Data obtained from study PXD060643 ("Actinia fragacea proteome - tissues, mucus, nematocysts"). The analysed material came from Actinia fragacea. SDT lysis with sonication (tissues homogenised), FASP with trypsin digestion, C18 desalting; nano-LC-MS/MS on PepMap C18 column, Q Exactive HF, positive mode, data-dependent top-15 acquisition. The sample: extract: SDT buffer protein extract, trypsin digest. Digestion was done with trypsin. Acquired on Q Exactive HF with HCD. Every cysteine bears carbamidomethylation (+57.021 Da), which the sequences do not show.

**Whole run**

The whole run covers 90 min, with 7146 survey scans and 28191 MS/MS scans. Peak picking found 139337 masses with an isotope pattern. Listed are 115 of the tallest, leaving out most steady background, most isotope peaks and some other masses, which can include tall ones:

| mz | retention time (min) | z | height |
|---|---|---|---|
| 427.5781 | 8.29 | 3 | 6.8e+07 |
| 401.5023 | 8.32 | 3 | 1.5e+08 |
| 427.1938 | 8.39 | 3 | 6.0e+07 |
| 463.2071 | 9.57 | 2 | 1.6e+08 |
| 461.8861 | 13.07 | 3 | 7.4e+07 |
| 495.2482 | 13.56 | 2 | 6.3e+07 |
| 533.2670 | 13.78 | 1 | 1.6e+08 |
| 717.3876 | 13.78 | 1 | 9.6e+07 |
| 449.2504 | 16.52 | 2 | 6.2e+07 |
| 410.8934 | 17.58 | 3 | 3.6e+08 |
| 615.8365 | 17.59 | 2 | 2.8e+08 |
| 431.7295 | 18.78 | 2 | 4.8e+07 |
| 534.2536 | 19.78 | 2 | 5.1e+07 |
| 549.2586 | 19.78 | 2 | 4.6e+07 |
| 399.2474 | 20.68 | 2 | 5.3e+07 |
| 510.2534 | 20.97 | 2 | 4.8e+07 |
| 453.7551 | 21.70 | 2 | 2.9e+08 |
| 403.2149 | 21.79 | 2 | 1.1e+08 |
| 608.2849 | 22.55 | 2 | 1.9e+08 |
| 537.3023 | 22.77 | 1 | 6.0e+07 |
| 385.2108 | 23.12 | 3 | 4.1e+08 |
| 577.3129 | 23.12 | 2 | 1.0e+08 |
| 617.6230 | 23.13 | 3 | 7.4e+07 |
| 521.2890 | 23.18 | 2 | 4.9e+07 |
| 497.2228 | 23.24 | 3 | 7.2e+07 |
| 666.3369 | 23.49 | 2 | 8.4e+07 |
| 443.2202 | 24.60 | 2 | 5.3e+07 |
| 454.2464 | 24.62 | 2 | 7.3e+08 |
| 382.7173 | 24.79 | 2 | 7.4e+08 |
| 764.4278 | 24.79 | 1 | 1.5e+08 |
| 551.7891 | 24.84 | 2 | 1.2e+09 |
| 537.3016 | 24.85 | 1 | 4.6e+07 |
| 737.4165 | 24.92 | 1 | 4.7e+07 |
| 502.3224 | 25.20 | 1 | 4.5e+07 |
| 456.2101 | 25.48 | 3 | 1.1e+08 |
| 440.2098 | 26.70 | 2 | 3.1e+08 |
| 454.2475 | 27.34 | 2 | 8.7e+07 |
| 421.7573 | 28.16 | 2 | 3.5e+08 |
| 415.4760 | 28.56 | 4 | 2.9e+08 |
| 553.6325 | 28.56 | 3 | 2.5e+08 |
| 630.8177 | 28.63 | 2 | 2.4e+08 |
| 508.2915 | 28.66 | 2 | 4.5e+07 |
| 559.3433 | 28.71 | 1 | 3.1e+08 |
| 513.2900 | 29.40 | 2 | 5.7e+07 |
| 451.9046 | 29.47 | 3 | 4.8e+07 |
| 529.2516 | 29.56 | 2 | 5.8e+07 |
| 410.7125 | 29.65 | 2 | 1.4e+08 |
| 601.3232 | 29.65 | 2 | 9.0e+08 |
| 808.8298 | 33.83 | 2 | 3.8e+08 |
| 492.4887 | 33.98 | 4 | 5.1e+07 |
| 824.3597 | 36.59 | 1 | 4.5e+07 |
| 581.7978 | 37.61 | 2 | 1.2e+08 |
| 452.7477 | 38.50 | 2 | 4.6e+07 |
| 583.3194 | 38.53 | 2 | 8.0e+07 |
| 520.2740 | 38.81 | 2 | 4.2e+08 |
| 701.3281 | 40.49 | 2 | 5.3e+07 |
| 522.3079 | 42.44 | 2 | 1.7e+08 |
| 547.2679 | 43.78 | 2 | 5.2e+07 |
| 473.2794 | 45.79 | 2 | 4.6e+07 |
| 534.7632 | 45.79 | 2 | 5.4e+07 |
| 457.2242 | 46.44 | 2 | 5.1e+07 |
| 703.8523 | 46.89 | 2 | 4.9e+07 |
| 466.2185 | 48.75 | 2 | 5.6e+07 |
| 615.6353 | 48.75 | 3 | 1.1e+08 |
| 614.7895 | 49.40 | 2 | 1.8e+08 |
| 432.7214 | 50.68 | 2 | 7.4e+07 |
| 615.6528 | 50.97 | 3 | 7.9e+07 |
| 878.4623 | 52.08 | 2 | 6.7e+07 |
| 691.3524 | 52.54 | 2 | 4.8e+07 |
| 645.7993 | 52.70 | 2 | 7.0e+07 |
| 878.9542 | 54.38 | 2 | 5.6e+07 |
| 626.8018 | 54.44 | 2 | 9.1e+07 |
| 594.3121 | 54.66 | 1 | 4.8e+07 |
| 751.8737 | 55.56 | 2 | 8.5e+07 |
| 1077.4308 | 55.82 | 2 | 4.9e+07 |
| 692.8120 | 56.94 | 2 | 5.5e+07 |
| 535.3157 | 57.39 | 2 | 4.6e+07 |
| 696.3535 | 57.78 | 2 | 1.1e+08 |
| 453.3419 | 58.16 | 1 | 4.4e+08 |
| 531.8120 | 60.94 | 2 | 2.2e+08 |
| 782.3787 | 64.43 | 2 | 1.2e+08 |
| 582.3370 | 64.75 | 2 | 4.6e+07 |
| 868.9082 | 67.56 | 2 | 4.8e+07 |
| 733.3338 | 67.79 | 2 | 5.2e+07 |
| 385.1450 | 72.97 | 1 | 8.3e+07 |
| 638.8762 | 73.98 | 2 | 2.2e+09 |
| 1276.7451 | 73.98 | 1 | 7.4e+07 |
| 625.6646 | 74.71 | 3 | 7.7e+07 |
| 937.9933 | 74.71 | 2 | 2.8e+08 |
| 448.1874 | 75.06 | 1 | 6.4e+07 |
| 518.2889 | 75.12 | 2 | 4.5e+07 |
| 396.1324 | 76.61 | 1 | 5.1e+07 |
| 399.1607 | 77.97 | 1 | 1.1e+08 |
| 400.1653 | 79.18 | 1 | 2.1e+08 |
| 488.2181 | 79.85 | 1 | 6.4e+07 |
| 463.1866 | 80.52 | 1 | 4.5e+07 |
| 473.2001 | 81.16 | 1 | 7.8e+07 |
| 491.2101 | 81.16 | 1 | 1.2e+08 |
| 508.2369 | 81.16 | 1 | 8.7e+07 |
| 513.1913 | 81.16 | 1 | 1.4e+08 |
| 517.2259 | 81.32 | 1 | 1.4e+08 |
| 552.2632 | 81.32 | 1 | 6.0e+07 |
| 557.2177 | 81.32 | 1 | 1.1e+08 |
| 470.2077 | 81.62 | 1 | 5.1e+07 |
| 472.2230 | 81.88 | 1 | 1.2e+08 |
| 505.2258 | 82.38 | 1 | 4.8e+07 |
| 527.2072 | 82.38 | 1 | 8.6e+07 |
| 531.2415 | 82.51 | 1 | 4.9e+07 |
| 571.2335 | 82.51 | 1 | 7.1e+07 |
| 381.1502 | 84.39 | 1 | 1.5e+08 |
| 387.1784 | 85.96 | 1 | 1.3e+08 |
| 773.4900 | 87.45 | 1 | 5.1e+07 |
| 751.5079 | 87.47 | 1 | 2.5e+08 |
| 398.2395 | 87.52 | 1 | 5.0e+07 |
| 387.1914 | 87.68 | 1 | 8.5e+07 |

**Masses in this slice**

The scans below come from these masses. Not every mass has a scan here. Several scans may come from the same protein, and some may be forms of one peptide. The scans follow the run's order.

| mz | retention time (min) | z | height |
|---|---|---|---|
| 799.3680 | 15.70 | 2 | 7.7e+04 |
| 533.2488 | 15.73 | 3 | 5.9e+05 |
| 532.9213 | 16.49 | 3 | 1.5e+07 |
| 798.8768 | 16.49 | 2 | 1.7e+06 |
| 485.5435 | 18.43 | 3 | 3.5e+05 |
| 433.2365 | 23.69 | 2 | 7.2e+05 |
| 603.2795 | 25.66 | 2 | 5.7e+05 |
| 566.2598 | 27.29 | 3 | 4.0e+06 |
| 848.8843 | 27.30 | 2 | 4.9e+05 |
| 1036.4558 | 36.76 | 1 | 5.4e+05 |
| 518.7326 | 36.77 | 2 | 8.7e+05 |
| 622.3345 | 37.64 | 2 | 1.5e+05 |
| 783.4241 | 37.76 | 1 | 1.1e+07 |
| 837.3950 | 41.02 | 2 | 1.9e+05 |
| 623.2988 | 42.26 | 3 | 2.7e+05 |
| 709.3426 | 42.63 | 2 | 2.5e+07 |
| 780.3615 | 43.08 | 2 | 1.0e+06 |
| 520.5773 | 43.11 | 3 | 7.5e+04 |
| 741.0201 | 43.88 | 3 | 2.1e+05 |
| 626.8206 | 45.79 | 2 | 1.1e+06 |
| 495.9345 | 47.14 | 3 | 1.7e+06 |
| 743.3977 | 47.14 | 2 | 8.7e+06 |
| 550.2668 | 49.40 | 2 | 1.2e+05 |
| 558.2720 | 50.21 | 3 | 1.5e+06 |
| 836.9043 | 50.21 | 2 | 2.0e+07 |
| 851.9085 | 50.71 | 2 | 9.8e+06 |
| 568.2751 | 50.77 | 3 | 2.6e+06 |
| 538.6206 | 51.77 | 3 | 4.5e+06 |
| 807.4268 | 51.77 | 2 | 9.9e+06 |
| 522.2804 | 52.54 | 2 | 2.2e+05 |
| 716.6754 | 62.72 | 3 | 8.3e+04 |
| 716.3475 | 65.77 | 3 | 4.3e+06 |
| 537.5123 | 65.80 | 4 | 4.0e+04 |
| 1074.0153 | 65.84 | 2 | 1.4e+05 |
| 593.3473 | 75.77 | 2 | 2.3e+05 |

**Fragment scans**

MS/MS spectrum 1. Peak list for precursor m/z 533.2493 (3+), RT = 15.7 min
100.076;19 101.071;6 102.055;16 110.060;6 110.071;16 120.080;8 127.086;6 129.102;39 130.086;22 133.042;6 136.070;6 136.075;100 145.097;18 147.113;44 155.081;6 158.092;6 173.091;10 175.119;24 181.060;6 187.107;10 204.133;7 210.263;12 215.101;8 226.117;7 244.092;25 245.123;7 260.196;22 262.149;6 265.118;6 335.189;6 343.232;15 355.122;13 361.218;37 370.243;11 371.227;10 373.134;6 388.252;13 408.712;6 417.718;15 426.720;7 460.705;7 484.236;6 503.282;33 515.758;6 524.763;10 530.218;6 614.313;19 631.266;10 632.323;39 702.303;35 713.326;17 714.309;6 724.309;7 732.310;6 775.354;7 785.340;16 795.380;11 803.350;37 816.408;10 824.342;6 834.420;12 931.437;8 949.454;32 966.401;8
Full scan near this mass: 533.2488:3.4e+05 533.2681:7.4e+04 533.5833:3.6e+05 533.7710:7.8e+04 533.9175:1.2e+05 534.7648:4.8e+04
Fragment matches:
y1 +K	147.113
y2 +I	260.196
y3 +Q	388.252
y4 +N[+0.9840]	503.282
y5 +E	632.323
y6 +Y	795.380
y11 2+	713.326
b2 +AT	173.091
b6	702.303
b7 +T	803.350
y1-H2O	129.102
y1-NH3	130.086
y3-H2O	370.243
y3-NH3	371.227
y5-H2O	614.313
b2-H2O	155.081
b7-H2O	785.340
a2	145.097
a7	775.354
int N[+0.9840]Q	244.092
int TY	265.118
int EN[+0.9840]Q-H2O	355.122
int EN[+0.9840]Q	373.134
int ERED	530.218
immonium Q	101.071
immonium E	102.055
immonium Y	136.075
Candidate: ATEREDTYEN[+0.9840]QIK
Confidence in the match: very strong, 98%
Other contenders: n/a
Source protein: Tropomyosin-like (LOC116303629, A0A6P8IPS3, Actinia tenebrosa)

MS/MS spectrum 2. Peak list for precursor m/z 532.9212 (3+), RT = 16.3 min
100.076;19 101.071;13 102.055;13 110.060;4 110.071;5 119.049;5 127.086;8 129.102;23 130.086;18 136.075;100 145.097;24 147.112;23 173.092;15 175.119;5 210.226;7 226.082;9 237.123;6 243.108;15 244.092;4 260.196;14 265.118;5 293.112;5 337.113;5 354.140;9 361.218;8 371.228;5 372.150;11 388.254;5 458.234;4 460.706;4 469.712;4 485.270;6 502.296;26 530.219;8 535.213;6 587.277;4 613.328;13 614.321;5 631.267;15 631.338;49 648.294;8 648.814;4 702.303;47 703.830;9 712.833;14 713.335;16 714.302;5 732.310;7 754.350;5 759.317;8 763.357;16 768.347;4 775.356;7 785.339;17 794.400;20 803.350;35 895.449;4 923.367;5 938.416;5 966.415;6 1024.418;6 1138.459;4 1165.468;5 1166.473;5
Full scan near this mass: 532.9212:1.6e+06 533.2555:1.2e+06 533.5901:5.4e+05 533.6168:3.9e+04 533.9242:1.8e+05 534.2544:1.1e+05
Against scan 1, the neutral mass is about 0.98 Da lighter. Recurring here: that scan's b2, b6, b7, y1, y2 and y3. Moved by the same mass, divided by the ion's charge: scan 1's y4 to 502.296, y5 to 631.338, y6 to 794.400, y11 2+ to 712.833.
Fragment matches:
y1 +K	147.112
y2 +I	260.196
y3 +Q	388.254
y4 +N	502.296
y5 +E	631.338
y6 +Y	794.400
y7 +T	895.449
y11 2+	712.833
y12 2+ +T	763.357
b2 +AT	173.092
b4 +ER	458.234
b5 +E	587.277
b6 +D	702.303
b7 +T	803.350
b8 +Y	966.415
y1-H2O	129.102
y1-NH3	130.086
y3-NH3	371.228
y4-NH3	485.270
y5-H2O	613.328
y11-H2O 2+	703.830
y12-H2O 2+	754.350
b7-H2O	785.339
a2	145.097
a7	775.356
a8	938.416
int EN-H2O	226.082
int TY-CO	237.123
int NQ	243.108
int EN	244.092
int TY	265.118
int YE	293.112
int ENQ-H2O	354.140
int ENQ	372.150
int ERED	530.219
int YENQ	535.213
immonium Q	101.071
immonium E	102.055
immonium Y	136.075
y11 2+ 13C	713.335
Candidate: ATEREDTYENQIK
Confidence in the match: very strong, 99%
Other contenders: n/a
Source protein: Tropomyosin-like (LOC116303629, A0A6P8IPS3, Actinia tenebrosa)

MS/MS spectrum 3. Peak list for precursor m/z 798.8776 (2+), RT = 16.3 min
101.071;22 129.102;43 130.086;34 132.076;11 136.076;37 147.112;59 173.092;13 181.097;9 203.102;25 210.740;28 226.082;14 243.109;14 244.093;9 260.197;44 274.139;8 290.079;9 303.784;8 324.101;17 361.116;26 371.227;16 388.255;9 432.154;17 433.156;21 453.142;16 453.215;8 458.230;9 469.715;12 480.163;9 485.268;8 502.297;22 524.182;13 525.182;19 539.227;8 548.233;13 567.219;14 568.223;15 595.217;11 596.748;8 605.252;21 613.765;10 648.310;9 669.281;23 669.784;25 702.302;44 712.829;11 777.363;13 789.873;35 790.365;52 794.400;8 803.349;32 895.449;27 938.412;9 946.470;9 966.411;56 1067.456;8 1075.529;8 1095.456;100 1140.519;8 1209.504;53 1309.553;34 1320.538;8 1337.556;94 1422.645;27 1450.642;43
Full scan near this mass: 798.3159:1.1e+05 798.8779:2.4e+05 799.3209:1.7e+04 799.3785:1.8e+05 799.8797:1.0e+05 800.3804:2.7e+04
The same neutral mass as scan 2, at another charge and at about the same time. Recurring here: that scan's b8, y1, y2, y3, y4, y6, y7 and y11 2+.
Fragment matches:
y1 +K	147.112
y2 +I	260.197
y3 +Q	388.255
y4 +N	502.297
y6 +YE	794.400
y7 +T	895.449
y10 2+ +RED	648.310
y11 2+ +E	712.829
b2 +AT	173.092
b4 +ER	458.230
b6 +ED	702.302
b7 +T	803.349
b8 +Y	966.411
b9 +E	1095.456
b9 2+	548.233
b10 +N	1209.504
b10 2+	605.252
b11 +Q	1337.556
b11 2+	669.281
b12 +I	1450.642
y1-H2O	129.102
y1-NH3	130.086
y3-NH3	371.227
y4-NH3	485.268
b9-H2O 2+	539.227
b11-NH3	1320.538
a3	274.139
a8	938.412
a9	1067.456
a11	1309.553
a12	1422.645
p-H2O 2+	789.873
p-NH3 2+	790.365
int EN-H2O	226.082
int NQ	243.109
int EN	244.093
immonium Q	101.071
immonium Y	136.076
b11 2+ 13C	669.784
Candidate: ATEREDTYENQIK
Confidence in the match: very strong, 99%
Other contenders: n/a
Source protein: Tropomyosin-like (LOC116303629, A0A6P8IPS3, Actinia tenebrosa)

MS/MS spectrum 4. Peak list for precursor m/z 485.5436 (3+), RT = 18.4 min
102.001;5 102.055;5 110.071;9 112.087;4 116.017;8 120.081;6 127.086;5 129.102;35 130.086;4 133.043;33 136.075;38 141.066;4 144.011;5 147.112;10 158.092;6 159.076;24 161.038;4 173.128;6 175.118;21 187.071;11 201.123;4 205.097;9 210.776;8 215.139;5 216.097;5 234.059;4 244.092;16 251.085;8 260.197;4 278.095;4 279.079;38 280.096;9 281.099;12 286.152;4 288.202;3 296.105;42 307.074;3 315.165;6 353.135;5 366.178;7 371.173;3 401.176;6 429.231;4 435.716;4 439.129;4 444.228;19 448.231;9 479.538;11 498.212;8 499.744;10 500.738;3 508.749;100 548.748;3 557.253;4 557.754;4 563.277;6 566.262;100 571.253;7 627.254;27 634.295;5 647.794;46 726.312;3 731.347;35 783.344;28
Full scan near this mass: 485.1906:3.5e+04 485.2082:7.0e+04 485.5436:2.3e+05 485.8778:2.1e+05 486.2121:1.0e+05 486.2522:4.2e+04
Fragment matches:
y1 +R	175.118
y2 +I	288.202
y3 +C	448.231
y5 +GE	634.295
y6 +P	731.347
y6 2+	366.178
y7 2+ +R	444.228
y8 2+ +E	508.749
y9 2+ +D	566.262
y10 2+ +Y	647.794
b3 +CYD	439.129
y1-NH3	158.092
y7-NH3 2+	435.716
y8-H2O 2+	499.744
y9-H2O 2+	557.253
y9-NH3 2+	557.754
a1	133.043
a2	296.105
p-H2O 3+	479.538
int GE-CO	159.076
int GE	187.071
int ER	286.152
int DER	401.176
immonium E	102.055
immonium R-NH3	112.087
immonium Y	136.075
Candidate: CYDERPGECIR
Confidence in the match: very strong, 99%
Other contenders: n/a
Source protein: Uncharacterized protein LOC116287301 (LOC116287301, A0A6P8H2K3, Actinia tenebrosa)

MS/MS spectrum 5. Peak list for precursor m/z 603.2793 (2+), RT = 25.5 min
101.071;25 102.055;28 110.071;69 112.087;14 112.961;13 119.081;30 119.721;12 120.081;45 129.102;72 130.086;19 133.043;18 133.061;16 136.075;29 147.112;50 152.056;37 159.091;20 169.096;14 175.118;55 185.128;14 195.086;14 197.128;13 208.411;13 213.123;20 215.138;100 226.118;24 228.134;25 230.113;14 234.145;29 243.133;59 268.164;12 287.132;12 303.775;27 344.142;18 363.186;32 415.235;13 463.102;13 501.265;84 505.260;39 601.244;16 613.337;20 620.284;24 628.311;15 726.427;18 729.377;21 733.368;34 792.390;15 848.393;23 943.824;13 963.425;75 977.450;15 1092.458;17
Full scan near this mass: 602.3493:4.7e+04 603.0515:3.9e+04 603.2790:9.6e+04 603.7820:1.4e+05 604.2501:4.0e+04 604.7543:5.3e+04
Fragment matches:
y1 +K	147.112
y2 +S	234.145
y3 +E	363.186
y5 +AA	505.260
y6 +D	620.284
y7 +L	733.368
y8 +D	848.393
y9 +D	963.425
y10 +E	1092.458
b2 +LE	243.133
y1-H2O	129.102
y1-NH3	130.086
a2	215.138
int DDL	344.142
immonium E	102.055
Candidate: LEDDLDAAESK
Confidence in the match: very strong, 99%
Other contenders: n/a
Source protein: Tropomyosin-like (LOC116303629, A0A6P8IPS3, Actinia tenebrosa)

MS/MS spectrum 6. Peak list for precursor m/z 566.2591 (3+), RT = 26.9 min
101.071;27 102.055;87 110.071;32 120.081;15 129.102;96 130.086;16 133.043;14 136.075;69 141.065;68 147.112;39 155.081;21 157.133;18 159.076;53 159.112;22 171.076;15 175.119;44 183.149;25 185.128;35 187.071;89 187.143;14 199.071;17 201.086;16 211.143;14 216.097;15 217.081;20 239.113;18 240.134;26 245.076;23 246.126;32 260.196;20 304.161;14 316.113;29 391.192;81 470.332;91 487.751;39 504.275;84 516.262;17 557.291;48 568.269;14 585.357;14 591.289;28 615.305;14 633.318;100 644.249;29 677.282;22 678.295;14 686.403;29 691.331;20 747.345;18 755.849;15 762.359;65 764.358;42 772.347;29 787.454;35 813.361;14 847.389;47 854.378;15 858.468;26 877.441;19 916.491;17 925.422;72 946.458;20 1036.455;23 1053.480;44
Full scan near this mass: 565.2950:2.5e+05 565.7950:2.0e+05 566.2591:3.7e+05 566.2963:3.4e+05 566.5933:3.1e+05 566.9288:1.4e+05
Fragment matches:
y1 +R	175.119
y2 +E	304.161
y3 +S	391.192
y4 +I	504.275
y5 +E	633.318
y6 +E	762.359
y7 +Y	925.422
y8 +Q	1053.480
y9 2+ +K	591.289
y11 2+ +AE	691.331
y12 2+ +E	755.849
y13 2+ +D	813.361
b2 +AD	187.071
b3 +E	316.113
b7	772.347
y5-H2O	615.305
y8-NH3	1036.455
y12-NH3 2+	747.345
a2	159.076
int SE-H2O	199.071
int EA	201.086
int SE	217.081
int DE	245.076
immonium Q	101.071
immonium E	102.055
immonium Y	136.075
Candidate: ADEAEKQYEEISER
Confidence in the match: very strong, 99%
Other contenders: n/a
Source protein: Tropomyosin-like (LOC116303629, A0A6P8IPS3, Actinia tenebrosa)

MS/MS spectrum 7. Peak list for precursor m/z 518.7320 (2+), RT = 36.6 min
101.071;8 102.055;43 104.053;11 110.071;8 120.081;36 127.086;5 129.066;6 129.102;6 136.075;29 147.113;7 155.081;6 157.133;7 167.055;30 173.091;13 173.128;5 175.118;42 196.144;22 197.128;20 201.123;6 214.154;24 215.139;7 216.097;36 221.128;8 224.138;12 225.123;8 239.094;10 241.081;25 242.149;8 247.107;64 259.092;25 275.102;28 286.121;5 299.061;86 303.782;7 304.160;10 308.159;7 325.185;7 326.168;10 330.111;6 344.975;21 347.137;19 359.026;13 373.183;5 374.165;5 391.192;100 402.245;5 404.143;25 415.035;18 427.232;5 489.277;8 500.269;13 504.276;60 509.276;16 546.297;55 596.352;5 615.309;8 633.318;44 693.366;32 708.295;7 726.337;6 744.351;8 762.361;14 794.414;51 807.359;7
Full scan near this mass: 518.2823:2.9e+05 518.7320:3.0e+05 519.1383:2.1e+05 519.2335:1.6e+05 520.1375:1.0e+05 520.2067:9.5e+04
Compared with scan 6, this peptide measures about 660.31 Da lighter. The peaks in common include that scan's y1, y2, y3, y4, y5 and y6.
Fragment matches:
y1 +R	175.118
y2 +E	304.160
y3 +S	391.192
y4 +I	504.276
y5 +E	633.318
y6 +E	762.361
b2 +[-17.0265]-QY	275.102
b3 +E	404.143
y3-H2O	373.183
y3-NH3	374.165
y5-H2O	615.309
y5-H2O 2+	308.159
y6-H2O	744.351
a2	247.107
immonium Q	101.071
immonium E	102.055
immonium Y	136.075
Candidate: [-17.0265]-QYEEISER
Confidence in the match: very strong, 99%
Other contenders: n/a
Source protein: Tropomyosin-like (LOC116303629, A0A6P8IPS3, Actinia tenebrosa)
Another precursor seems to contribute: QLTFGSINR/2 at m/z 518.28, with b2 242.149, y3 402.245, y4 489.277, y5 546.297, y6 693.366, y7 794.414

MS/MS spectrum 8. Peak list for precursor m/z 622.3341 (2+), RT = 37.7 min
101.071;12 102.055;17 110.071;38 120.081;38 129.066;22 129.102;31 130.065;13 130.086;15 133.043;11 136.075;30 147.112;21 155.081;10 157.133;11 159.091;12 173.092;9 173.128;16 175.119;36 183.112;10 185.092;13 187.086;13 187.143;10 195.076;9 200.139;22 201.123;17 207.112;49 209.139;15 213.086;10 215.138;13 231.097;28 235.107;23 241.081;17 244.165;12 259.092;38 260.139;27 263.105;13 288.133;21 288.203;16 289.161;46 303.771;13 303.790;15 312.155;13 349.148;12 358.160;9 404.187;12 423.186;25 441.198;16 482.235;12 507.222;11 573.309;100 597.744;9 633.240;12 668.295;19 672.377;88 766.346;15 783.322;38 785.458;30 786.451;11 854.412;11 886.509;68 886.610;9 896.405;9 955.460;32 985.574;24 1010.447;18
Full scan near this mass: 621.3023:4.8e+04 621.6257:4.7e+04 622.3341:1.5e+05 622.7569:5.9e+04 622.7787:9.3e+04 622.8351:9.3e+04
Fragment matches:
y1 +R	175.119
y2 +L	288.203
y5 +GNN	573.309
y6 +V	672.377
y7 +L	785.458
y8 +T	886.509
y9 +V	985.574
b2 +EE	259.092
b3 +V	358.160
b2-H2O	241.081
b4-H2O	441.198
a1	102.055
a2	231.097
Candidate: EEVTLVGNNLR
Confidence in the match: very strong, 99%
Other contenders: n/a
Source protein: Tropomyosin-like (LOC116303629, A0A6P8IPS3, Actinia tenebrosa)

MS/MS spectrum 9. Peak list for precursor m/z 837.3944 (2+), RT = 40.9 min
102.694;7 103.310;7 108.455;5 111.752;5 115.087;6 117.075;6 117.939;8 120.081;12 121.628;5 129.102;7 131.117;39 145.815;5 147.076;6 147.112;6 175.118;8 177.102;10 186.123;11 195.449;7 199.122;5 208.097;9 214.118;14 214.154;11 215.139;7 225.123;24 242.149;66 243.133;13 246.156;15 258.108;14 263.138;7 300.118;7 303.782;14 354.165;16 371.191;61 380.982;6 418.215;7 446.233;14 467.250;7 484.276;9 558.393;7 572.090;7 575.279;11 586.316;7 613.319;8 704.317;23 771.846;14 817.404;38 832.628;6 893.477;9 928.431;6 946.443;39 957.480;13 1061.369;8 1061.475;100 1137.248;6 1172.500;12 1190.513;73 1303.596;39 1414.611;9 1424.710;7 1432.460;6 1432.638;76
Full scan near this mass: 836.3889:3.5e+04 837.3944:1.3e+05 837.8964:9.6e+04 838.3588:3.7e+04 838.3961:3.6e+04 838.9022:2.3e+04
Fragment matches:
y1 +R	175.118
y2 +A	246.156
y4 +AE	446.233
y5 +E	575.279
y6 +E	704.317
y7 +L	817.404
y8 +E	946.443
y9 +N[+0.9840]	1061.475
y10 +E	1190.513
y11 +L	1303.596
y12 +E	1432.638
b2 +LQ	242.149
b3 +E	371.191
b4 +L	484.276
b5 +E	613.319
y8-H2O	928.431
y10-H2O	1172.500
y13-H2O 2+	771.846
b2-NH3	225.123
b3-NH3	354.165
b4-NH3	467.250
a2	214.154
int EL-CO	215.139
int EL	243.133
int QE	258.108
Candidate: LQELEN[+0.9840]ELEEAEAR
Confidence in the match: very strong, 99%
Other contenders: n/a
Source protein: Tropomyosin-like (LOC116303629, A0A6P8IPS3, Actinia tenebrosa)

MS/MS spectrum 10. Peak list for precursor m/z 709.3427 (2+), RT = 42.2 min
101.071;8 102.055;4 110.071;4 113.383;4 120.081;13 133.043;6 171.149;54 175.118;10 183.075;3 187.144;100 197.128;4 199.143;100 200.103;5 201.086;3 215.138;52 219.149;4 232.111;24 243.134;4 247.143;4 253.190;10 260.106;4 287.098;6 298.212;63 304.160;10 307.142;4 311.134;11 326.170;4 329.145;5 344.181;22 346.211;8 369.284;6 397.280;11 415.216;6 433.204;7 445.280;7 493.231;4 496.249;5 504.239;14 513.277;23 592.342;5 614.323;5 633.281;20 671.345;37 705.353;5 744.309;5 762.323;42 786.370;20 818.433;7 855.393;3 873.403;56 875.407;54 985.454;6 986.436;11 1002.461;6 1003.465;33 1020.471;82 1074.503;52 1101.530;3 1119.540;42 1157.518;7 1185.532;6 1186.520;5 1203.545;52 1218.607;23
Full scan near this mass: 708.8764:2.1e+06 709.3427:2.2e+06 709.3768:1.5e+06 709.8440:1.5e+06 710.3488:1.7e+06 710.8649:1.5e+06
Fragment matches:
y1 +R	175.118
y2 +E	304.160
y3 +E	433.204
y4 +A	504.239
y5 +E	633.281
y6 +E	762.323
y7 +L	875.407
y8 +Q	1003.465
y9 +A	1074.503
y10 +E	1203.545
b2 +TL	215.138
b3 +E	344.181
b4 +A	415.216
y6-H2O	744.309
y8-H2O	985.454
y8-NH3	986.436
y8-H2O 2+	493.231
y10-H2O	1185.532
y10-NH3	1186.520
b2-H2O	197.128
b3-H2O	326.170
a2	187.144
int EA-H2O	183.075
int AQ	200.103
int EA	201.086
int LE	243.134
int EAQ-H2O	311.134
int EAQ	329.145
immonium Q	101.071
immonium E	102.055
Candidate: TLEAQLEEAEER
Confidence in the match: very strong, 99%
Other contenders: n/a
Source protein: Tropomyosin-like (LOC116303629, A0A6P8IPS3, Actinia tenebrosa)

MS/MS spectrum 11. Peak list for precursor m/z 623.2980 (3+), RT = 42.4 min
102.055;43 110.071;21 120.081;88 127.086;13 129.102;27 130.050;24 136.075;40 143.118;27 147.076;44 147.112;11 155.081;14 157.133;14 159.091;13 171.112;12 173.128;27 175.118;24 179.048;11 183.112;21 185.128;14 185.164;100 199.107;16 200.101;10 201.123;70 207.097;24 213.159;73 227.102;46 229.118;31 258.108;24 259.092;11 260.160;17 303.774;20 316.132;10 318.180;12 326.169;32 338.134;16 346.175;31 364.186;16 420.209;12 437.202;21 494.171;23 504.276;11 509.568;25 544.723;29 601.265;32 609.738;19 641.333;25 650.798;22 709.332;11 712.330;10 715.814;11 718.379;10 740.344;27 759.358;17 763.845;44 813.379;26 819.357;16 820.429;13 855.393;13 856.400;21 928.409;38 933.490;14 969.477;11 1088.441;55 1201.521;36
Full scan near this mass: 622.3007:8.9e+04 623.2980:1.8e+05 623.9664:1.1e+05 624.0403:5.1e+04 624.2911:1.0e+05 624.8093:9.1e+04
Fragment matches:
y1 +R	175.118
y4 +SLE	504.276
y5 +H	641.333
y7 +GD	813.379
y8 +D	928.409
y9 +C	1088.441
y9 2+	544.723
y10 +L	1201.521
y10 2+	601.265
y11 2+ +V	650.798
y13 2+ +PE	763.845
y13 3+	509.568
b2 +IV	213.159
y14-H2O 2+	819.357
a2	185.164
int VEP	326.169
immonium E	102.055
immonium H	110.071
Candidate: IVEPEVLCDGDHSLER
Confidence in the match: very strong, 99%
Other contenders: n/a
Source protein: Fructose-bisphosphate aldolase (LOC116288771, A0A6P8H7K2, Actinia tenebrosa)

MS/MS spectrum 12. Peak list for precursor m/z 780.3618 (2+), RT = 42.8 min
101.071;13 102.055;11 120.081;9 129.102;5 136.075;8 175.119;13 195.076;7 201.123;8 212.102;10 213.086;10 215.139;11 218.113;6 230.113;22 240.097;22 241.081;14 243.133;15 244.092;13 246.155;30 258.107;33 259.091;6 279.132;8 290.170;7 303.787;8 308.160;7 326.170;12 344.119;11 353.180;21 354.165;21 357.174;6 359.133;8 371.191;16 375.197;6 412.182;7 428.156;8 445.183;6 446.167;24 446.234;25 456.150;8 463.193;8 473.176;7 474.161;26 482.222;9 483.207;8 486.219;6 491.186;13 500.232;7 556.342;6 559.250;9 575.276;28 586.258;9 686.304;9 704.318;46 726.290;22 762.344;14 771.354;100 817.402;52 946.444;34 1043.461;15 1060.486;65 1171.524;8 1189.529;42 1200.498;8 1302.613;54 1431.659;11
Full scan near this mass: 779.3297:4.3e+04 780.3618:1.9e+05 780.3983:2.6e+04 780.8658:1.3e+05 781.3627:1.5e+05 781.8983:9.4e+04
Against scan 9, the neutral mass is about 114.07 Da lighter. Recurring here: scan 9's y1, y2, y4, y5, y6, y7 and y8. Shifted by that mass: scan 9's y11 to 1189.529 (y10 here).
Fragment matches:
y1 +R	175.119
y2 +A	246.155
y3 +E	375.197
y4 +A	446.234
y5 +E	575.276
y6 +E	704.318
y7 +L	817.402
y8 +E	946.444
y9 +N	1060.486
y10 +E	1189.529
y11 +L	1302.613
y12 +E	1431.659
b2 +QE	258.107
b3 +L	371.191
b4 +E	500.232
y6-H2O	686.304
y9-NH3	1043.461
y10-H2O	1171.524
y10-H2O 2+	586.258
b2-H2O	240.097
b2-NH3	241.081
b3-H2O	353.180
b3-NH3	354.165
b4-H2O	482.222
b4-NH3	483.207
b6-NH3	726.290
a1	101.071
a2	230.113
p-H2O 2+	771.354
int EL-CO	215.139
int EL	243.133
int EN	244.092
int EE	259.091
int LEN	357.174
int ELEN	486.219
immonium E	102.055
Candidate: QELENELEEAEAR
Confidence in the match: very strong, 99%
Other contenders: n/a
Source protein: Tropomyosin-like (LOC116303629, A0A6P8IPS3, Actinia tenebrosa)

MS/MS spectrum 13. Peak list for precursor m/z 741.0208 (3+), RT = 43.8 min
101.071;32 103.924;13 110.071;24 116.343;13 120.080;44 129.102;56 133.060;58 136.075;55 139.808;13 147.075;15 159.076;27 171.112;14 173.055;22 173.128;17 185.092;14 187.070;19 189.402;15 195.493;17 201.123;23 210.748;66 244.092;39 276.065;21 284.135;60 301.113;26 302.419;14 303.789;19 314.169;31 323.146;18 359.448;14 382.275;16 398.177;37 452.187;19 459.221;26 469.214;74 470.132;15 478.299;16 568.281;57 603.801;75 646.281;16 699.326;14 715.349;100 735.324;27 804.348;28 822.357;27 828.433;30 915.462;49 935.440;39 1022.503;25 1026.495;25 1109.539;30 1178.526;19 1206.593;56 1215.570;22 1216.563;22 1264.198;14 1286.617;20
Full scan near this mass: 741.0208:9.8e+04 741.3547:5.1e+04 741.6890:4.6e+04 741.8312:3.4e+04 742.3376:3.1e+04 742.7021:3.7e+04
Fragment matches:
y1 +Q	147.075
y2 +H	284.135
y3 +N	398.177
y4 +A	469.214
y5 +V	568.281
y6 +F	715.349
y7 +L	828.433
y8 +S	915.462
y11 +GDQ	1215.570
y12 +A	1286.617
b2 +GE	187.070
b7	735.324
b8 +S	822.357
b9 +L	935.440
b12 +AGD	1178.526
y4-NH3	452.187
y9-NH3	1026.495
b6-H2O	646.281
b8-H2O	804.348
b9-H2O 2+	459.221
a2	159.076
int VA	171.112
int GD	173.055
int SL-CO	173.128
int SL	201.123
int DQ	244.092
int GDQ	301.113
int ANH	323.146
immonium Q	101.071
immonium H	110.071
immonium F	120.080
immonium Y	136.075
Candidate: GEYKGEASLAGDQSLFVANHQ
Confidence in the match: very strong, 99%
Other contenders: n/a
Source protein: Fructose-bisphosphate aldolase (LOC116288771, A0A6P8H7K2, Actinia tenebrosa)

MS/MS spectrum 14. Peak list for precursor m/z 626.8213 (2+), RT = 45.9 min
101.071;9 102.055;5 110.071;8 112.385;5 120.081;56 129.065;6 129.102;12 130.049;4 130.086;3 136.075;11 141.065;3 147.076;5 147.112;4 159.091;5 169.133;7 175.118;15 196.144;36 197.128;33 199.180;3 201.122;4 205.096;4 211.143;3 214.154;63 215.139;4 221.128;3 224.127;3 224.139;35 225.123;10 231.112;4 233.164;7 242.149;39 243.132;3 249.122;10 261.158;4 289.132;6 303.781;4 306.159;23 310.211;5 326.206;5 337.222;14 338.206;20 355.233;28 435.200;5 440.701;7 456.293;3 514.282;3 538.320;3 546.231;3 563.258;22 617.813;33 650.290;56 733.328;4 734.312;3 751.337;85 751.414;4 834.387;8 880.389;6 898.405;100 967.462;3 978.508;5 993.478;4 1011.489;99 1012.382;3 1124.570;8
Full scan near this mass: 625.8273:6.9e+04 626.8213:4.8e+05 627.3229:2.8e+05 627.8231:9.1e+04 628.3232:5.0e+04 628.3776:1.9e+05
Fragment matches:
y1 +R	175.118
y2 +M	306.159
y3 +E	435.200
y5 +GA	563.258
y6 +S	650.290
y7 +T	751.337
y8 +F	898.405
y9 +L	1011.489
y10 +L	1124.570
b2 +QL	242.149
b3 +L	355.233
y2-NH3	289.132
y5-NH3	546.231
y7-H2O	733.328
y7-NH3	734.312
y8-H2O	880.389
y8-H2O 2+	440.701
y9-H2O	993.478
b2-H2O	224.139
b2-NH3	225.123
b3-H2O	337.222
b3-NH3	338.206
a1	101.071
a2	214.154
p-H2O 2+	617.813
int GA	129.065
int FT-CO	221.128
int FT-H2O	231.112
int LF-CO	233.164
int FT	249.122
int LF	261.158
immonium E	102.055
immonium F	120.081
Candidate: QLLFTSGAEMR
Confidence in the match: very strong, 99%
Other contenders: n/a
Source protein: Fructose-bisphosphate aldolase (LOC116288771, A0A6P8H7K2, Actinia tenebrosa)

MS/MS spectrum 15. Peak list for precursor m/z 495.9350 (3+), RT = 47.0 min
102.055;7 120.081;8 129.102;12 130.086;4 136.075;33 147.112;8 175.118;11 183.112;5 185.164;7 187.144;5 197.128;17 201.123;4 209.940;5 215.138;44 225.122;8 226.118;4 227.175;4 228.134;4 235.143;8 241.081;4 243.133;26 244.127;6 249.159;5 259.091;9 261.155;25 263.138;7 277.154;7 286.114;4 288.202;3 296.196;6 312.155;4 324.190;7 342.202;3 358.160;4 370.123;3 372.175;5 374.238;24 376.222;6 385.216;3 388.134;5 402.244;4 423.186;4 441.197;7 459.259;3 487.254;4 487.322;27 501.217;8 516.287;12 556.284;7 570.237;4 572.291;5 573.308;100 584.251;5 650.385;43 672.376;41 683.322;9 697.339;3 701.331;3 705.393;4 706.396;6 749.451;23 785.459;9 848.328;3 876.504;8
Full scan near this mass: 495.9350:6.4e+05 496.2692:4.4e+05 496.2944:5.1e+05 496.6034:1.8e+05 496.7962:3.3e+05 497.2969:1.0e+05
Compared with scan 8, this peptide measures about 242.13 Da heavier. The peaks in common include scan 8's y1, y2, y5, y6 and y7. Moved by the same mass: scan 8's b2 to 501.217 (b4 here).
Fragment matches:
y1 +R	175.118
y2 +L	288.202
y3 +N	402.244
y4 +N	516.287
y5 +G	573.308
y6 +V	672.376
y7 +L	785.459
b2 +LE	243.133
b3 +E	372.175
b4 +E	501.217
b6 +VT	701.331
y3-NH3	385.216
y5-NH3	556.284
b2-H2O	225.122
b6-H2O	683.322
a2	215.138
int VT-H2O	183.112
int VT	201.123
int NL	228.134
int EE-H2O	241.081
int EE	259.091
int GNN	286.114
int EEV	358.160
int EEE-H2O	370.123
int EEE	388.134
immonium E	102.055
Candidate: LEEEVTLVGNNLR
Confidence in the match: very strong, 99%
Other contenders: n/a
Source protein: Tropomyosin-like (LOC116303629, A0A6P8IPS3, Actinia tenebrosa)

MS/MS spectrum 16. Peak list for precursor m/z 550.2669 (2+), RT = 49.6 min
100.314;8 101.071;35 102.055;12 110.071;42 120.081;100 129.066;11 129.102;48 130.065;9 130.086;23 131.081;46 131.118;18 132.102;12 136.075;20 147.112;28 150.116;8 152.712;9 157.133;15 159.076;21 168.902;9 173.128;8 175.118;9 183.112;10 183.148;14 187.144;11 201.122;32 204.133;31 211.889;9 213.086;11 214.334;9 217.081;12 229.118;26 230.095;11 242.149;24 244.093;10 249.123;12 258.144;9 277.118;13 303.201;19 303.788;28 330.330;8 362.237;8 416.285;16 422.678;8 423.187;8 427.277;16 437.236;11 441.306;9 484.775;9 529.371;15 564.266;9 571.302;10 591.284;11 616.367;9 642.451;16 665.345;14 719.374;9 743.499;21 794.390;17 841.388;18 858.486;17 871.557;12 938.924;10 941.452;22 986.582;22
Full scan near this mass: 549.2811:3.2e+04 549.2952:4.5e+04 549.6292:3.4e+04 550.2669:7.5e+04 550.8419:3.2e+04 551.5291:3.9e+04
Fragment matches: no ion series assigned
Candidate: unassigned
Part of the spectrum fits: IDQTLLLVGK/2 at m/z 550.34, with y1 147.112, y2 204.133, b2 229.118, y3 303.201, y4 416.285, y5 529.371, y6 642.451, y7 743.499, y8 871.557, y9 986.582

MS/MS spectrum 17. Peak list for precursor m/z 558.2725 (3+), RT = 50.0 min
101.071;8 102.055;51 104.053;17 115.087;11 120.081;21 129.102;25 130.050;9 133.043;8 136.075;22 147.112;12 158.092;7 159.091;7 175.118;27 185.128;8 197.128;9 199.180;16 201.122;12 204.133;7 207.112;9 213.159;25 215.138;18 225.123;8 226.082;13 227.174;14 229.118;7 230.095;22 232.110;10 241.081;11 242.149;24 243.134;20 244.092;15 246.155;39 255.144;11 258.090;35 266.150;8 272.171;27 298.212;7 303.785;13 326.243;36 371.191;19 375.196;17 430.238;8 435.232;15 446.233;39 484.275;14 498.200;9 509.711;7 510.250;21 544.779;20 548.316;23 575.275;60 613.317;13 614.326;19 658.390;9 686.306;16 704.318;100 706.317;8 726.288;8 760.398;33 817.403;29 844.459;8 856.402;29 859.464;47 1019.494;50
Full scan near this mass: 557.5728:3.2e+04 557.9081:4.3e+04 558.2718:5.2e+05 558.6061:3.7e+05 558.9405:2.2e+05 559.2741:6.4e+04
Against scan 9, this peptide measures about 0.98 Da lighter. Recurring here: that scan's b4, b5, y1, y2, y4, y5, y6 and y7.
Fragment matches:
y1 +R	175.118
y2 +A	246.155
y3 +E	375.196
y4 +A	446.233
y5 +E	575.275
y6 +E	704.318
y7 +L	817.403
b2 +LQ	242.149
b3 +E	371.191
b4 +L	484.275
b5 +E	613.317
b7 +NE	856.402
y1-NH3	158.092
y6-H2O	686.306
b2-NH3	225.123
immonium Q	101.071
immonium E	102.055
Candidate: LQELENELEEAEAR
Confidence in the match: very strong, 99%
Other contenders: n/a
Source protein: Tropomyosin-like (LOC116303629, A0A6P8IPS3, Actinia tenebrosa)

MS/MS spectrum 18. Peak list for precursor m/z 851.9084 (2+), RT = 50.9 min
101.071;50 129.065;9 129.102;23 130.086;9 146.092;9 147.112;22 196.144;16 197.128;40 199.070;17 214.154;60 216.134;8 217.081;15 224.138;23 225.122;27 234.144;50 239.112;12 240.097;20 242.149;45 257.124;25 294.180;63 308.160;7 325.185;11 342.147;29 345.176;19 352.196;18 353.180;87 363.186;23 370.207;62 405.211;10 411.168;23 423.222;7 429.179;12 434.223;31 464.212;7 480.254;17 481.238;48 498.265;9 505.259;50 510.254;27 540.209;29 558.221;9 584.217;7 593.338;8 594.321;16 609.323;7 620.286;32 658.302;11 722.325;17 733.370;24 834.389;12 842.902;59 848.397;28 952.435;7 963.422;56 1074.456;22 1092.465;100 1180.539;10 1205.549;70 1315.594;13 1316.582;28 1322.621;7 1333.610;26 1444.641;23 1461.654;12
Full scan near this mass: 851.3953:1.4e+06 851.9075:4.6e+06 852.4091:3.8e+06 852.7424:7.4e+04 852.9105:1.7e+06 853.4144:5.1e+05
Against scan 5, this peptide measures about 497.26 Da heavier. The peaks in common include scan 5's y2, y3, y5, y6, y7, y8, y9 and y10.
Fragment matches:
y1 +K	147.112
y2 +S	234.144
y3 +E	363.186
y4 +A	434.223
y5 +A	505.259
y6 +D	620.286
y7 +L	733.370
y8 +D	848.397
y9 +D	963.422
y10 +E	1092.465
y11 +L	1205.549
y12 +Q	1333.610
y13 +Q	1461.654
b2 +QL	242.149
b3 +Q	370.207
b4 +Q	498.265
y1-H2O	129.102
y1-NH3	130.086
y2-H2O	216.134
y3-H2O	345.176
y10-H2O	1074.456
y12-H2O	1315.594
y12-NH3	1316.582
y12-H2O 2+	658.302
y13-NH3	1444.641
y13-H2O 2+	722.325
b2-H2O	224.138
b2-NH3	225.122
b3-H2O	352.196
b3-NH3	353.180
b4-H2O	480.254
b4-NH3	481.238
b5-H2O	593.338
b5-NH3	594.321
b8-H2O	952.435
b10-H2O	1180.539
b12-H2O	1322.621
a1	101.071
a2	214.154
p-H2O 2+	842.902
int ES-H2O	199.070
int ES	217.081
int QQ	257.124
Candidate: QLQQLEDDLDAAESK
Confidence in the match: very strong, 99%
Other contenders: n/a
Source protein: Tropomyosin-like (LOC116303629, A0A6P8IPS3, Actinia tenebrosa)

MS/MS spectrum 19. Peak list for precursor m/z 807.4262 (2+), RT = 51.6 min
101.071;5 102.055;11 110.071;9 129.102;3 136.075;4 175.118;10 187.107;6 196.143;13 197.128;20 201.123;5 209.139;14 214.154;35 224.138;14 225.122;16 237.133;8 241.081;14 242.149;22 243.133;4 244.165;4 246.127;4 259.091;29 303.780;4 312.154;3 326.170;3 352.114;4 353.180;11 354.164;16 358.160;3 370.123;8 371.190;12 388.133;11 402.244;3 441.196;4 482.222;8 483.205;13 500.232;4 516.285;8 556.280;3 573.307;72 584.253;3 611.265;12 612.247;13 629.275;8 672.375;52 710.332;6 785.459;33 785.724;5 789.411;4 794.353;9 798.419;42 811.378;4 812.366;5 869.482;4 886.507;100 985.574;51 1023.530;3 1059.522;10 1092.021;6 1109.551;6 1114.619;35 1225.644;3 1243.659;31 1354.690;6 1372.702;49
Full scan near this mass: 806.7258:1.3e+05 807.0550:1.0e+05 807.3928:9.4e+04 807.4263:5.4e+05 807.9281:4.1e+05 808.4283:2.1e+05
Relative to scan 15, this peptide measures about 128.05 Da heavier. Recurring here: that scan's y1, y3, y4, y5, y6 and y7. Moved by the same mass: scan 15's b2 to 371.190 (b3 here), b3 to 500.232 (b4 here), b4 to 629.275 (b5 here).
Fragment matches:
y1 +R	175.118
y3 +NL	402.244
y4 +N	516.285
y5 +G	573.307
y6 +V	672.375
y7 +L	785.459
y8 +T	886.507
y9 +V	985.574
y10 +E	1114.619
y11 +E	1243.659
y12 +E	1372.702
b2 +QL	242.149
b3 +E	371.190
b4 +E	500.232
b5 +E	629.275
y5-NH3	556.280
y8-NH3	869.482
y11-H2O	1225.644
y12-H2O	1354.690
b2-H2O	224.138
b2-NH3	225.122
b3-H2O	353.180
b3-NH3	354.164
b4-H2O	482.222
b4-NH3	483.205
b5-H2O	611.265
b5-NH3	612.247
b6-H2O	710.332
b7-H2O	811.378
b7-NH3	812.366
b9-H2O	1023.530
a1	101.071
a2	214.154
p-H2O 2+	798.419
int VT	201.123
int EE-H2O	241.081
int LE	243.133
int EE	259.091
int EEV	358.160
int EEE-H2O	370.123
int EEE	388.133
immonium E	102.055
Candidate: QLEEEVTLVGNNLR
Confidence in the match: very strong, 99%
Other contenders: n/a
Source protein: Tropomyosin-like (LOC116303629, A0A6P8IPS3, Actinia tenebrosa)

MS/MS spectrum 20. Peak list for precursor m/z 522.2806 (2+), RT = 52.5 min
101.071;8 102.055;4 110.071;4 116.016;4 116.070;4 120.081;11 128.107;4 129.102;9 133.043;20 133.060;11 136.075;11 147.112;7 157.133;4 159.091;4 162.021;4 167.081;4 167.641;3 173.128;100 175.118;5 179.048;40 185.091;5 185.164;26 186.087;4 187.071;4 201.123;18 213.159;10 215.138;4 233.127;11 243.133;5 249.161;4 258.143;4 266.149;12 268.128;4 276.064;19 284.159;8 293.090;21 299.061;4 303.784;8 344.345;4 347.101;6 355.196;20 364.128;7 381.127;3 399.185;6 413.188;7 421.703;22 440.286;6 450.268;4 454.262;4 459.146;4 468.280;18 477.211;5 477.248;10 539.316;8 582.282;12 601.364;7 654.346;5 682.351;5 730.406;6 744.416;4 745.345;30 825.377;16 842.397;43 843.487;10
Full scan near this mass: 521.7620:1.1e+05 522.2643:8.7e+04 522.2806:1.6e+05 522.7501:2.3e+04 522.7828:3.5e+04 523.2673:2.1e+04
Fragment matches: no ion series assigned
Candidate: unidentified

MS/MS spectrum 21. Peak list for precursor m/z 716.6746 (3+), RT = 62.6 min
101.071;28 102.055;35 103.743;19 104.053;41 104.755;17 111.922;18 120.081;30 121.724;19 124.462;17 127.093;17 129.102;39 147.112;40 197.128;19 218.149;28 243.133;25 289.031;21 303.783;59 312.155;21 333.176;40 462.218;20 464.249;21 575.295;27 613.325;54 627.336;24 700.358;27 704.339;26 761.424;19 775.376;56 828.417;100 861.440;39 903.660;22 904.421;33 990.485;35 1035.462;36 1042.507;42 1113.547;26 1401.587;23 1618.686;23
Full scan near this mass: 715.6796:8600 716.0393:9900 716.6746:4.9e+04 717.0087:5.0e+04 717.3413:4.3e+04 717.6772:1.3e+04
Fragment matches:
y1 +K	147.112
y2 +A	218.149
y3 +N[+0.9840]	333.176
y4 +E	462.218
y5 +L	575.295
y6 +E	704.339
y7 +A	775.376
y8 +E	904.421
y9 +M	1035.462
b5	613.325
b6 +S	700.358
b7 +Q	828.417
b8 2+ +V	464.249
b9 +D	1042.507
b10 +A	1113.547
y1-H2O	129.102
b2-NH3 2+	120.081
int LE	243.133
immonium Q	101.071
immonium E	102.055
immonium M	104.053
Candidate: VRDLESQVDAMEAELEN[+0.9840]AK
Confidence in the match: very strong, 99%
Other contenders: n/a
Source protein: Tropomyosin-like (LOC116303629, A0A6P8IPS3, Actinia tenebrosa)

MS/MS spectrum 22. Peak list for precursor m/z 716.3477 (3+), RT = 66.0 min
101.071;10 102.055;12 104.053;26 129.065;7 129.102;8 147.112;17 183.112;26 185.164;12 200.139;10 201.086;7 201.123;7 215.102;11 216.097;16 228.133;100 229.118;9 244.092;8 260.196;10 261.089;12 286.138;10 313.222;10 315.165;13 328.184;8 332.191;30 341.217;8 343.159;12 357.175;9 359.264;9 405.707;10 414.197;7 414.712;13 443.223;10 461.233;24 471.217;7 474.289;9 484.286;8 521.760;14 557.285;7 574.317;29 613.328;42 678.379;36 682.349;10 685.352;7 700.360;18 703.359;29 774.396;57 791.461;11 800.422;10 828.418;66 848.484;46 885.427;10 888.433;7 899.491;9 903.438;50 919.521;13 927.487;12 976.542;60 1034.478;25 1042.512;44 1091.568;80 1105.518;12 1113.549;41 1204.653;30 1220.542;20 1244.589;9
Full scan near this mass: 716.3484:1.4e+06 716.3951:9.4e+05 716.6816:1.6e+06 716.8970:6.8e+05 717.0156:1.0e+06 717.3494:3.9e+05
Relative to scan 21, the neutral mass is about 0.98 Da lighter. Shared peaks include scan 21's b5, b6, b7, b9, b10 and y1. Shifted by that mass: that scan's y3 to 332.191, y4 to 461.233, y5 to 574.317, y6 to 703.359, y7 to 774.396.
Fragment matches:
y1 +K	147.112
y3 +NA	332.191
y4 +E	461.233
y5 +L	574.317
y6 +E	703.359
y7 +A	774.396
y8 +E	903.438
y9 +M	1034.478
y10 +A	1105.518
y11 +D	1220.542
b4	484.286
b5 +E	613.328
b6 +S	700.360
b7 +Q	828.418
b7 2+	414.712
b8 +V	927.487
b9 +D	1042.512
b9 2+	521.760
b10 +A	1113.549
b11 +M	1244.589
y1-H2O	129.102
y2-H2O	200.139
y2-NH3	201.123
y3-NH3	315.165
y4-H2O	443.223
y6-H2O	685.352
y8-H2O	885.427
b6-H2O	682.349
b7-H2O 2+	405.707
a7	800.422
a8	899.491
int EA	201.086
int VD	215.102
int SQ	216.097
int QV	228.133
int DL	229.118
int EN	244.092
int ME	261.089
int VDA	286.138
int QVD	343.159
int LEN	357.175
int QVDA	414.197
immonium Q	101.071
immonium E	102.055
immonium M	104.053
Candidate: VRDLESQVDAMEAELENAK
Confidence in the match: very strong, 99%
Other contenders: n/a
Source protein: Tropomyosin-like (LOC116303629, A0A6P8IPS3, Actinia tenebrosa)

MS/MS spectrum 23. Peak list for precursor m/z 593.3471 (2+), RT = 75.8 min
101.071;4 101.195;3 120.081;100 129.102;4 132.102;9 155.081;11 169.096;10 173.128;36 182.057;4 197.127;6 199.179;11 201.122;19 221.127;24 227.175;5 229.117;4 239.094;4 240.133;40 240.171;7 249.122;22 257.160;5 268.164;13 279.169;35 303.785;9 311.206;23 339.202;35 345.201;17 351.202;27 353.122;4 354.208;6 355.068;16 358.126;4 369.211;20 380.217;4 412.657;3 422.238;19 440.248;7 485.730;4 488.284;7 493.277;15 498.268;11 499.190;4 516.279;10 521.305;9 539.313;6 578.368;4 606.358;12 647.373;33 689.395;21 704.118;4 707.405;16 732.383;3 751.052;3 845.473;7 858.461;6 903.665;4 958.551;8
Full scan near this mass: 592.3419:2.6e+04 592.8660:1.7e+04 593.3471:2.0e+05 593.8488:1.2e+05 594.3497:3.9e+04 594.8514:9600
Fragment matches:
y1 +L	132.102
y2 +F	279.169
y3 +T	380.217
y6 +PGI	647.373
b2 +TV	201.122
b4 +PA	369.211
b5 +A	440.248
b6 +V	539.313
b4-H2O	351.202
b5-H2O	422.238
b6-H2O	521.305
a2	173.128
int PG	155.081
int PA	169.096
int VP	197.127
int TF-CO	221.127
int PAA	240.133
int TF	249.122
int VPA	268.164
int VPAA	339.202
int PAAVPG	493.277
int PGITF	516.279
immonium F	120.081
Candidate: TVPAAVPGITFL
Confidence in the match: very strong, 99%
Other contenders: n/a
Source protein: Fructose-bisphosphate aldolase (LOC116288771, A0A6P8H7K2, Actinia tenebrosa)

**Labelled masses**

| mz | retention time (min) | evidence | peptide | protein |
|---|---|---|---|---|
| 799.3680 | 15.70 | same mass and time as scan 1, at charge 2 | ATEREDTYEN[+0.9840]QIK | Tropomyosin-like (A0A6P8IPS3) |
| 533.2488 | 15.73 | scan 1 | ATEREDTYEN[+0.9840]QIK | Tropomyosin-like (A0A6P8IPS3) |
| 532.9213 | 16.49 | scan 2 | ATEREDTYENQIK | Tropomyosin-like (A0A6P8IPS3) |
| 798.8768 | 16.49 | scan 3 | ATEREDTYENQIK | Tropomyosin-like (A0A6P8IPS3) |
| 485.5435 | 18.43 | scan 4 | CYDERPGECIR | Uncharacterized protein LOC116287301 (A0A6P8H2K3) |
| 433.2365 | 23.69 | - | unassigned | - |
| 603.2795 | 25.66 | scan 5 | LEDDLDAAESK | Tropomyosin-like (A0A6P8IPS3) |
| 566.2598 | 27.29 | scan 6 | ADEAEKQYEEISER | Tropomyosin-like (A0A6P8IPS3) |
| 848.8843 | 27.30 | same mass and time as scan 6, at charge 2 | ADEAEKQYEEISER | Tropomyosin-like (A0A6P8IPS3) |
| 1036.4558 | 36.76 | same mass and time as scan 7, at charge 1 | [-17.0265]-QYEEISER | Tropomyosin-like (A0A6P8IPS3) |
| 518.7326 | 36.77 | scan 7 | [-17.0265]-QYEEISER | Tropomyosin-like (A0A6P8IPS3) |
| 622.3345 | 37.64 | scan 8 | EEVTLVGNNLR | Tropomyosin-like (A0A6P8IPS3) |
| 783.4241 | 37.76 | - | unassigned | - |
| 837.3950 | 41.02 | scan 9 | LQELEN[+0.9840]ELEEAEAR | Tropomyosin-like (A0A6P8IPS3) |
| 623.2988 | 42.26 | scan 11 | IVEPEVLCDGDHSLER | Fructose-bisphosphate aldolase (A0A6P8H7K2) |
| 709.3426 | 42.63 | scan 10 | TLEAQLEEAEER | Tropomyosin-like (A0A6P8IPS3) |
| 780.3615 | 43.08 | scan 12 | QELENELEEAEAR | Tropomyosin-like (A0A6P8IPS3) |
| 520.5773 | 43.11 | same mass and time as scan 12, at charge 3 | QELENELEEAEAR | Tropomyosin-like (A0A6P8IPS3) |
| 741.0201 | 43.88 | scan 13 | GEYKGEASLAGDQSLFVANHQ | Fructose-bisphosphate aldolase (A0A6P8H7K2) |
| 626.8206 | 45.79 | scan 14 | QLLFTSGAEMR | Fructose-bisphosphate aldolase (A0A6P8H7K2) |
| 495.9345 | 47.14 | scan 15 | LEEEVTLVGNNLR | Tropomyosin-like (A0A6P8IPS3) |
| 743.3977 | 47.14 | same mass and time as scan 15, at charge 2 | LEEEVTLVGNNLR | Tropomyosin-like (A0A6P8IPS3) |
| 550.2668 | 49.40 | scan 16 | unassigned | - |
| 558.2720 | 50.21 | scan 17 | LQELENELEEAEAR | Tropomyosin-like (A0A6P8IPS3) |
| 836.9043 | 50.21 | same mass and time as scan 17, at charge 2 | LQELENELEEAEAR | Tropomyosin-like (A0A6P8IPS3) |
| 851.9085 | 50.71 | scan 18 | QLQQLEDDLDAAESK | Tropomyosin-like (A0A6P8IPS3) |
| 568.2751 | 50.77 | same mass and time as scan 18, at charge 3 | QLQQLEDDLDAAESK | Tropomyosin-like (A0A6P8IPS3) |
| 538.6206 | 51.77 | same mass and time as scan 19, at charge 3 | QLEEEVTLVGNNLR | Tropomyosin-like (A0A6P8IPS3) |
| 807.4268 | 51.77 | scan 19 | QLEEEVTLVGNNLR | Tropomyosin-like (A0A6P8IPS3) |
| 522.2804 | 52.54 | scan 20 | unassigned | - |
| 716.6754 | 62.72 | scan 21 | VRDLESQVDAMEAELEN[+0.9840]AK | Tropomyosin-like (A0A6P8IPS3) |
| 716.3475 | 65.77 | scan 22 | VRDLESQVDAMEAELENAK | Tropomyosin-like (A0A6P8IPS3) |
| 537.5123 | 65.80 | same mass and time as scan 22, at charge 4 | VRDLESQVDAMEAELENAK | Tropomyosin-like (A0A6P8IPS3) |
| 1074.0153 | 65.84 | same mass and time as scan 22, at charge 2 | VRDLESQVDAMEAELENAK | Tropomyosin-like (A0A6P8IPS3) |
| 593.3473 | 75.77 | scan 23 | TVPAAVPGITFL | Fructose-bisphosphate aldolase (A0A6P8H7K2) |

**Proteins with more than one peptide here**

- Scans 1, 2, 3, 5, 6, 7, 8, 9, 10, 12, 15, 17, 18, 19, 21 and 22: 12 peptides of Tropomyosin-like (LOC116303629, A0A6P8IPS3, Actinia tenebrosa). These scans cover residues 49-63, 113-140, 150-163, 172-196 and 204-222 of its 242 residues.
- Scans 11, 13, 14 and 23: 4 peptides of Fructose-bisphosphate aldolase (LOC116288771, A0A6P8H7K2, Actinia tenebrosa). These scans cover residues 58-68, 183-198, 257-268 and 338-358 of its 359 residues.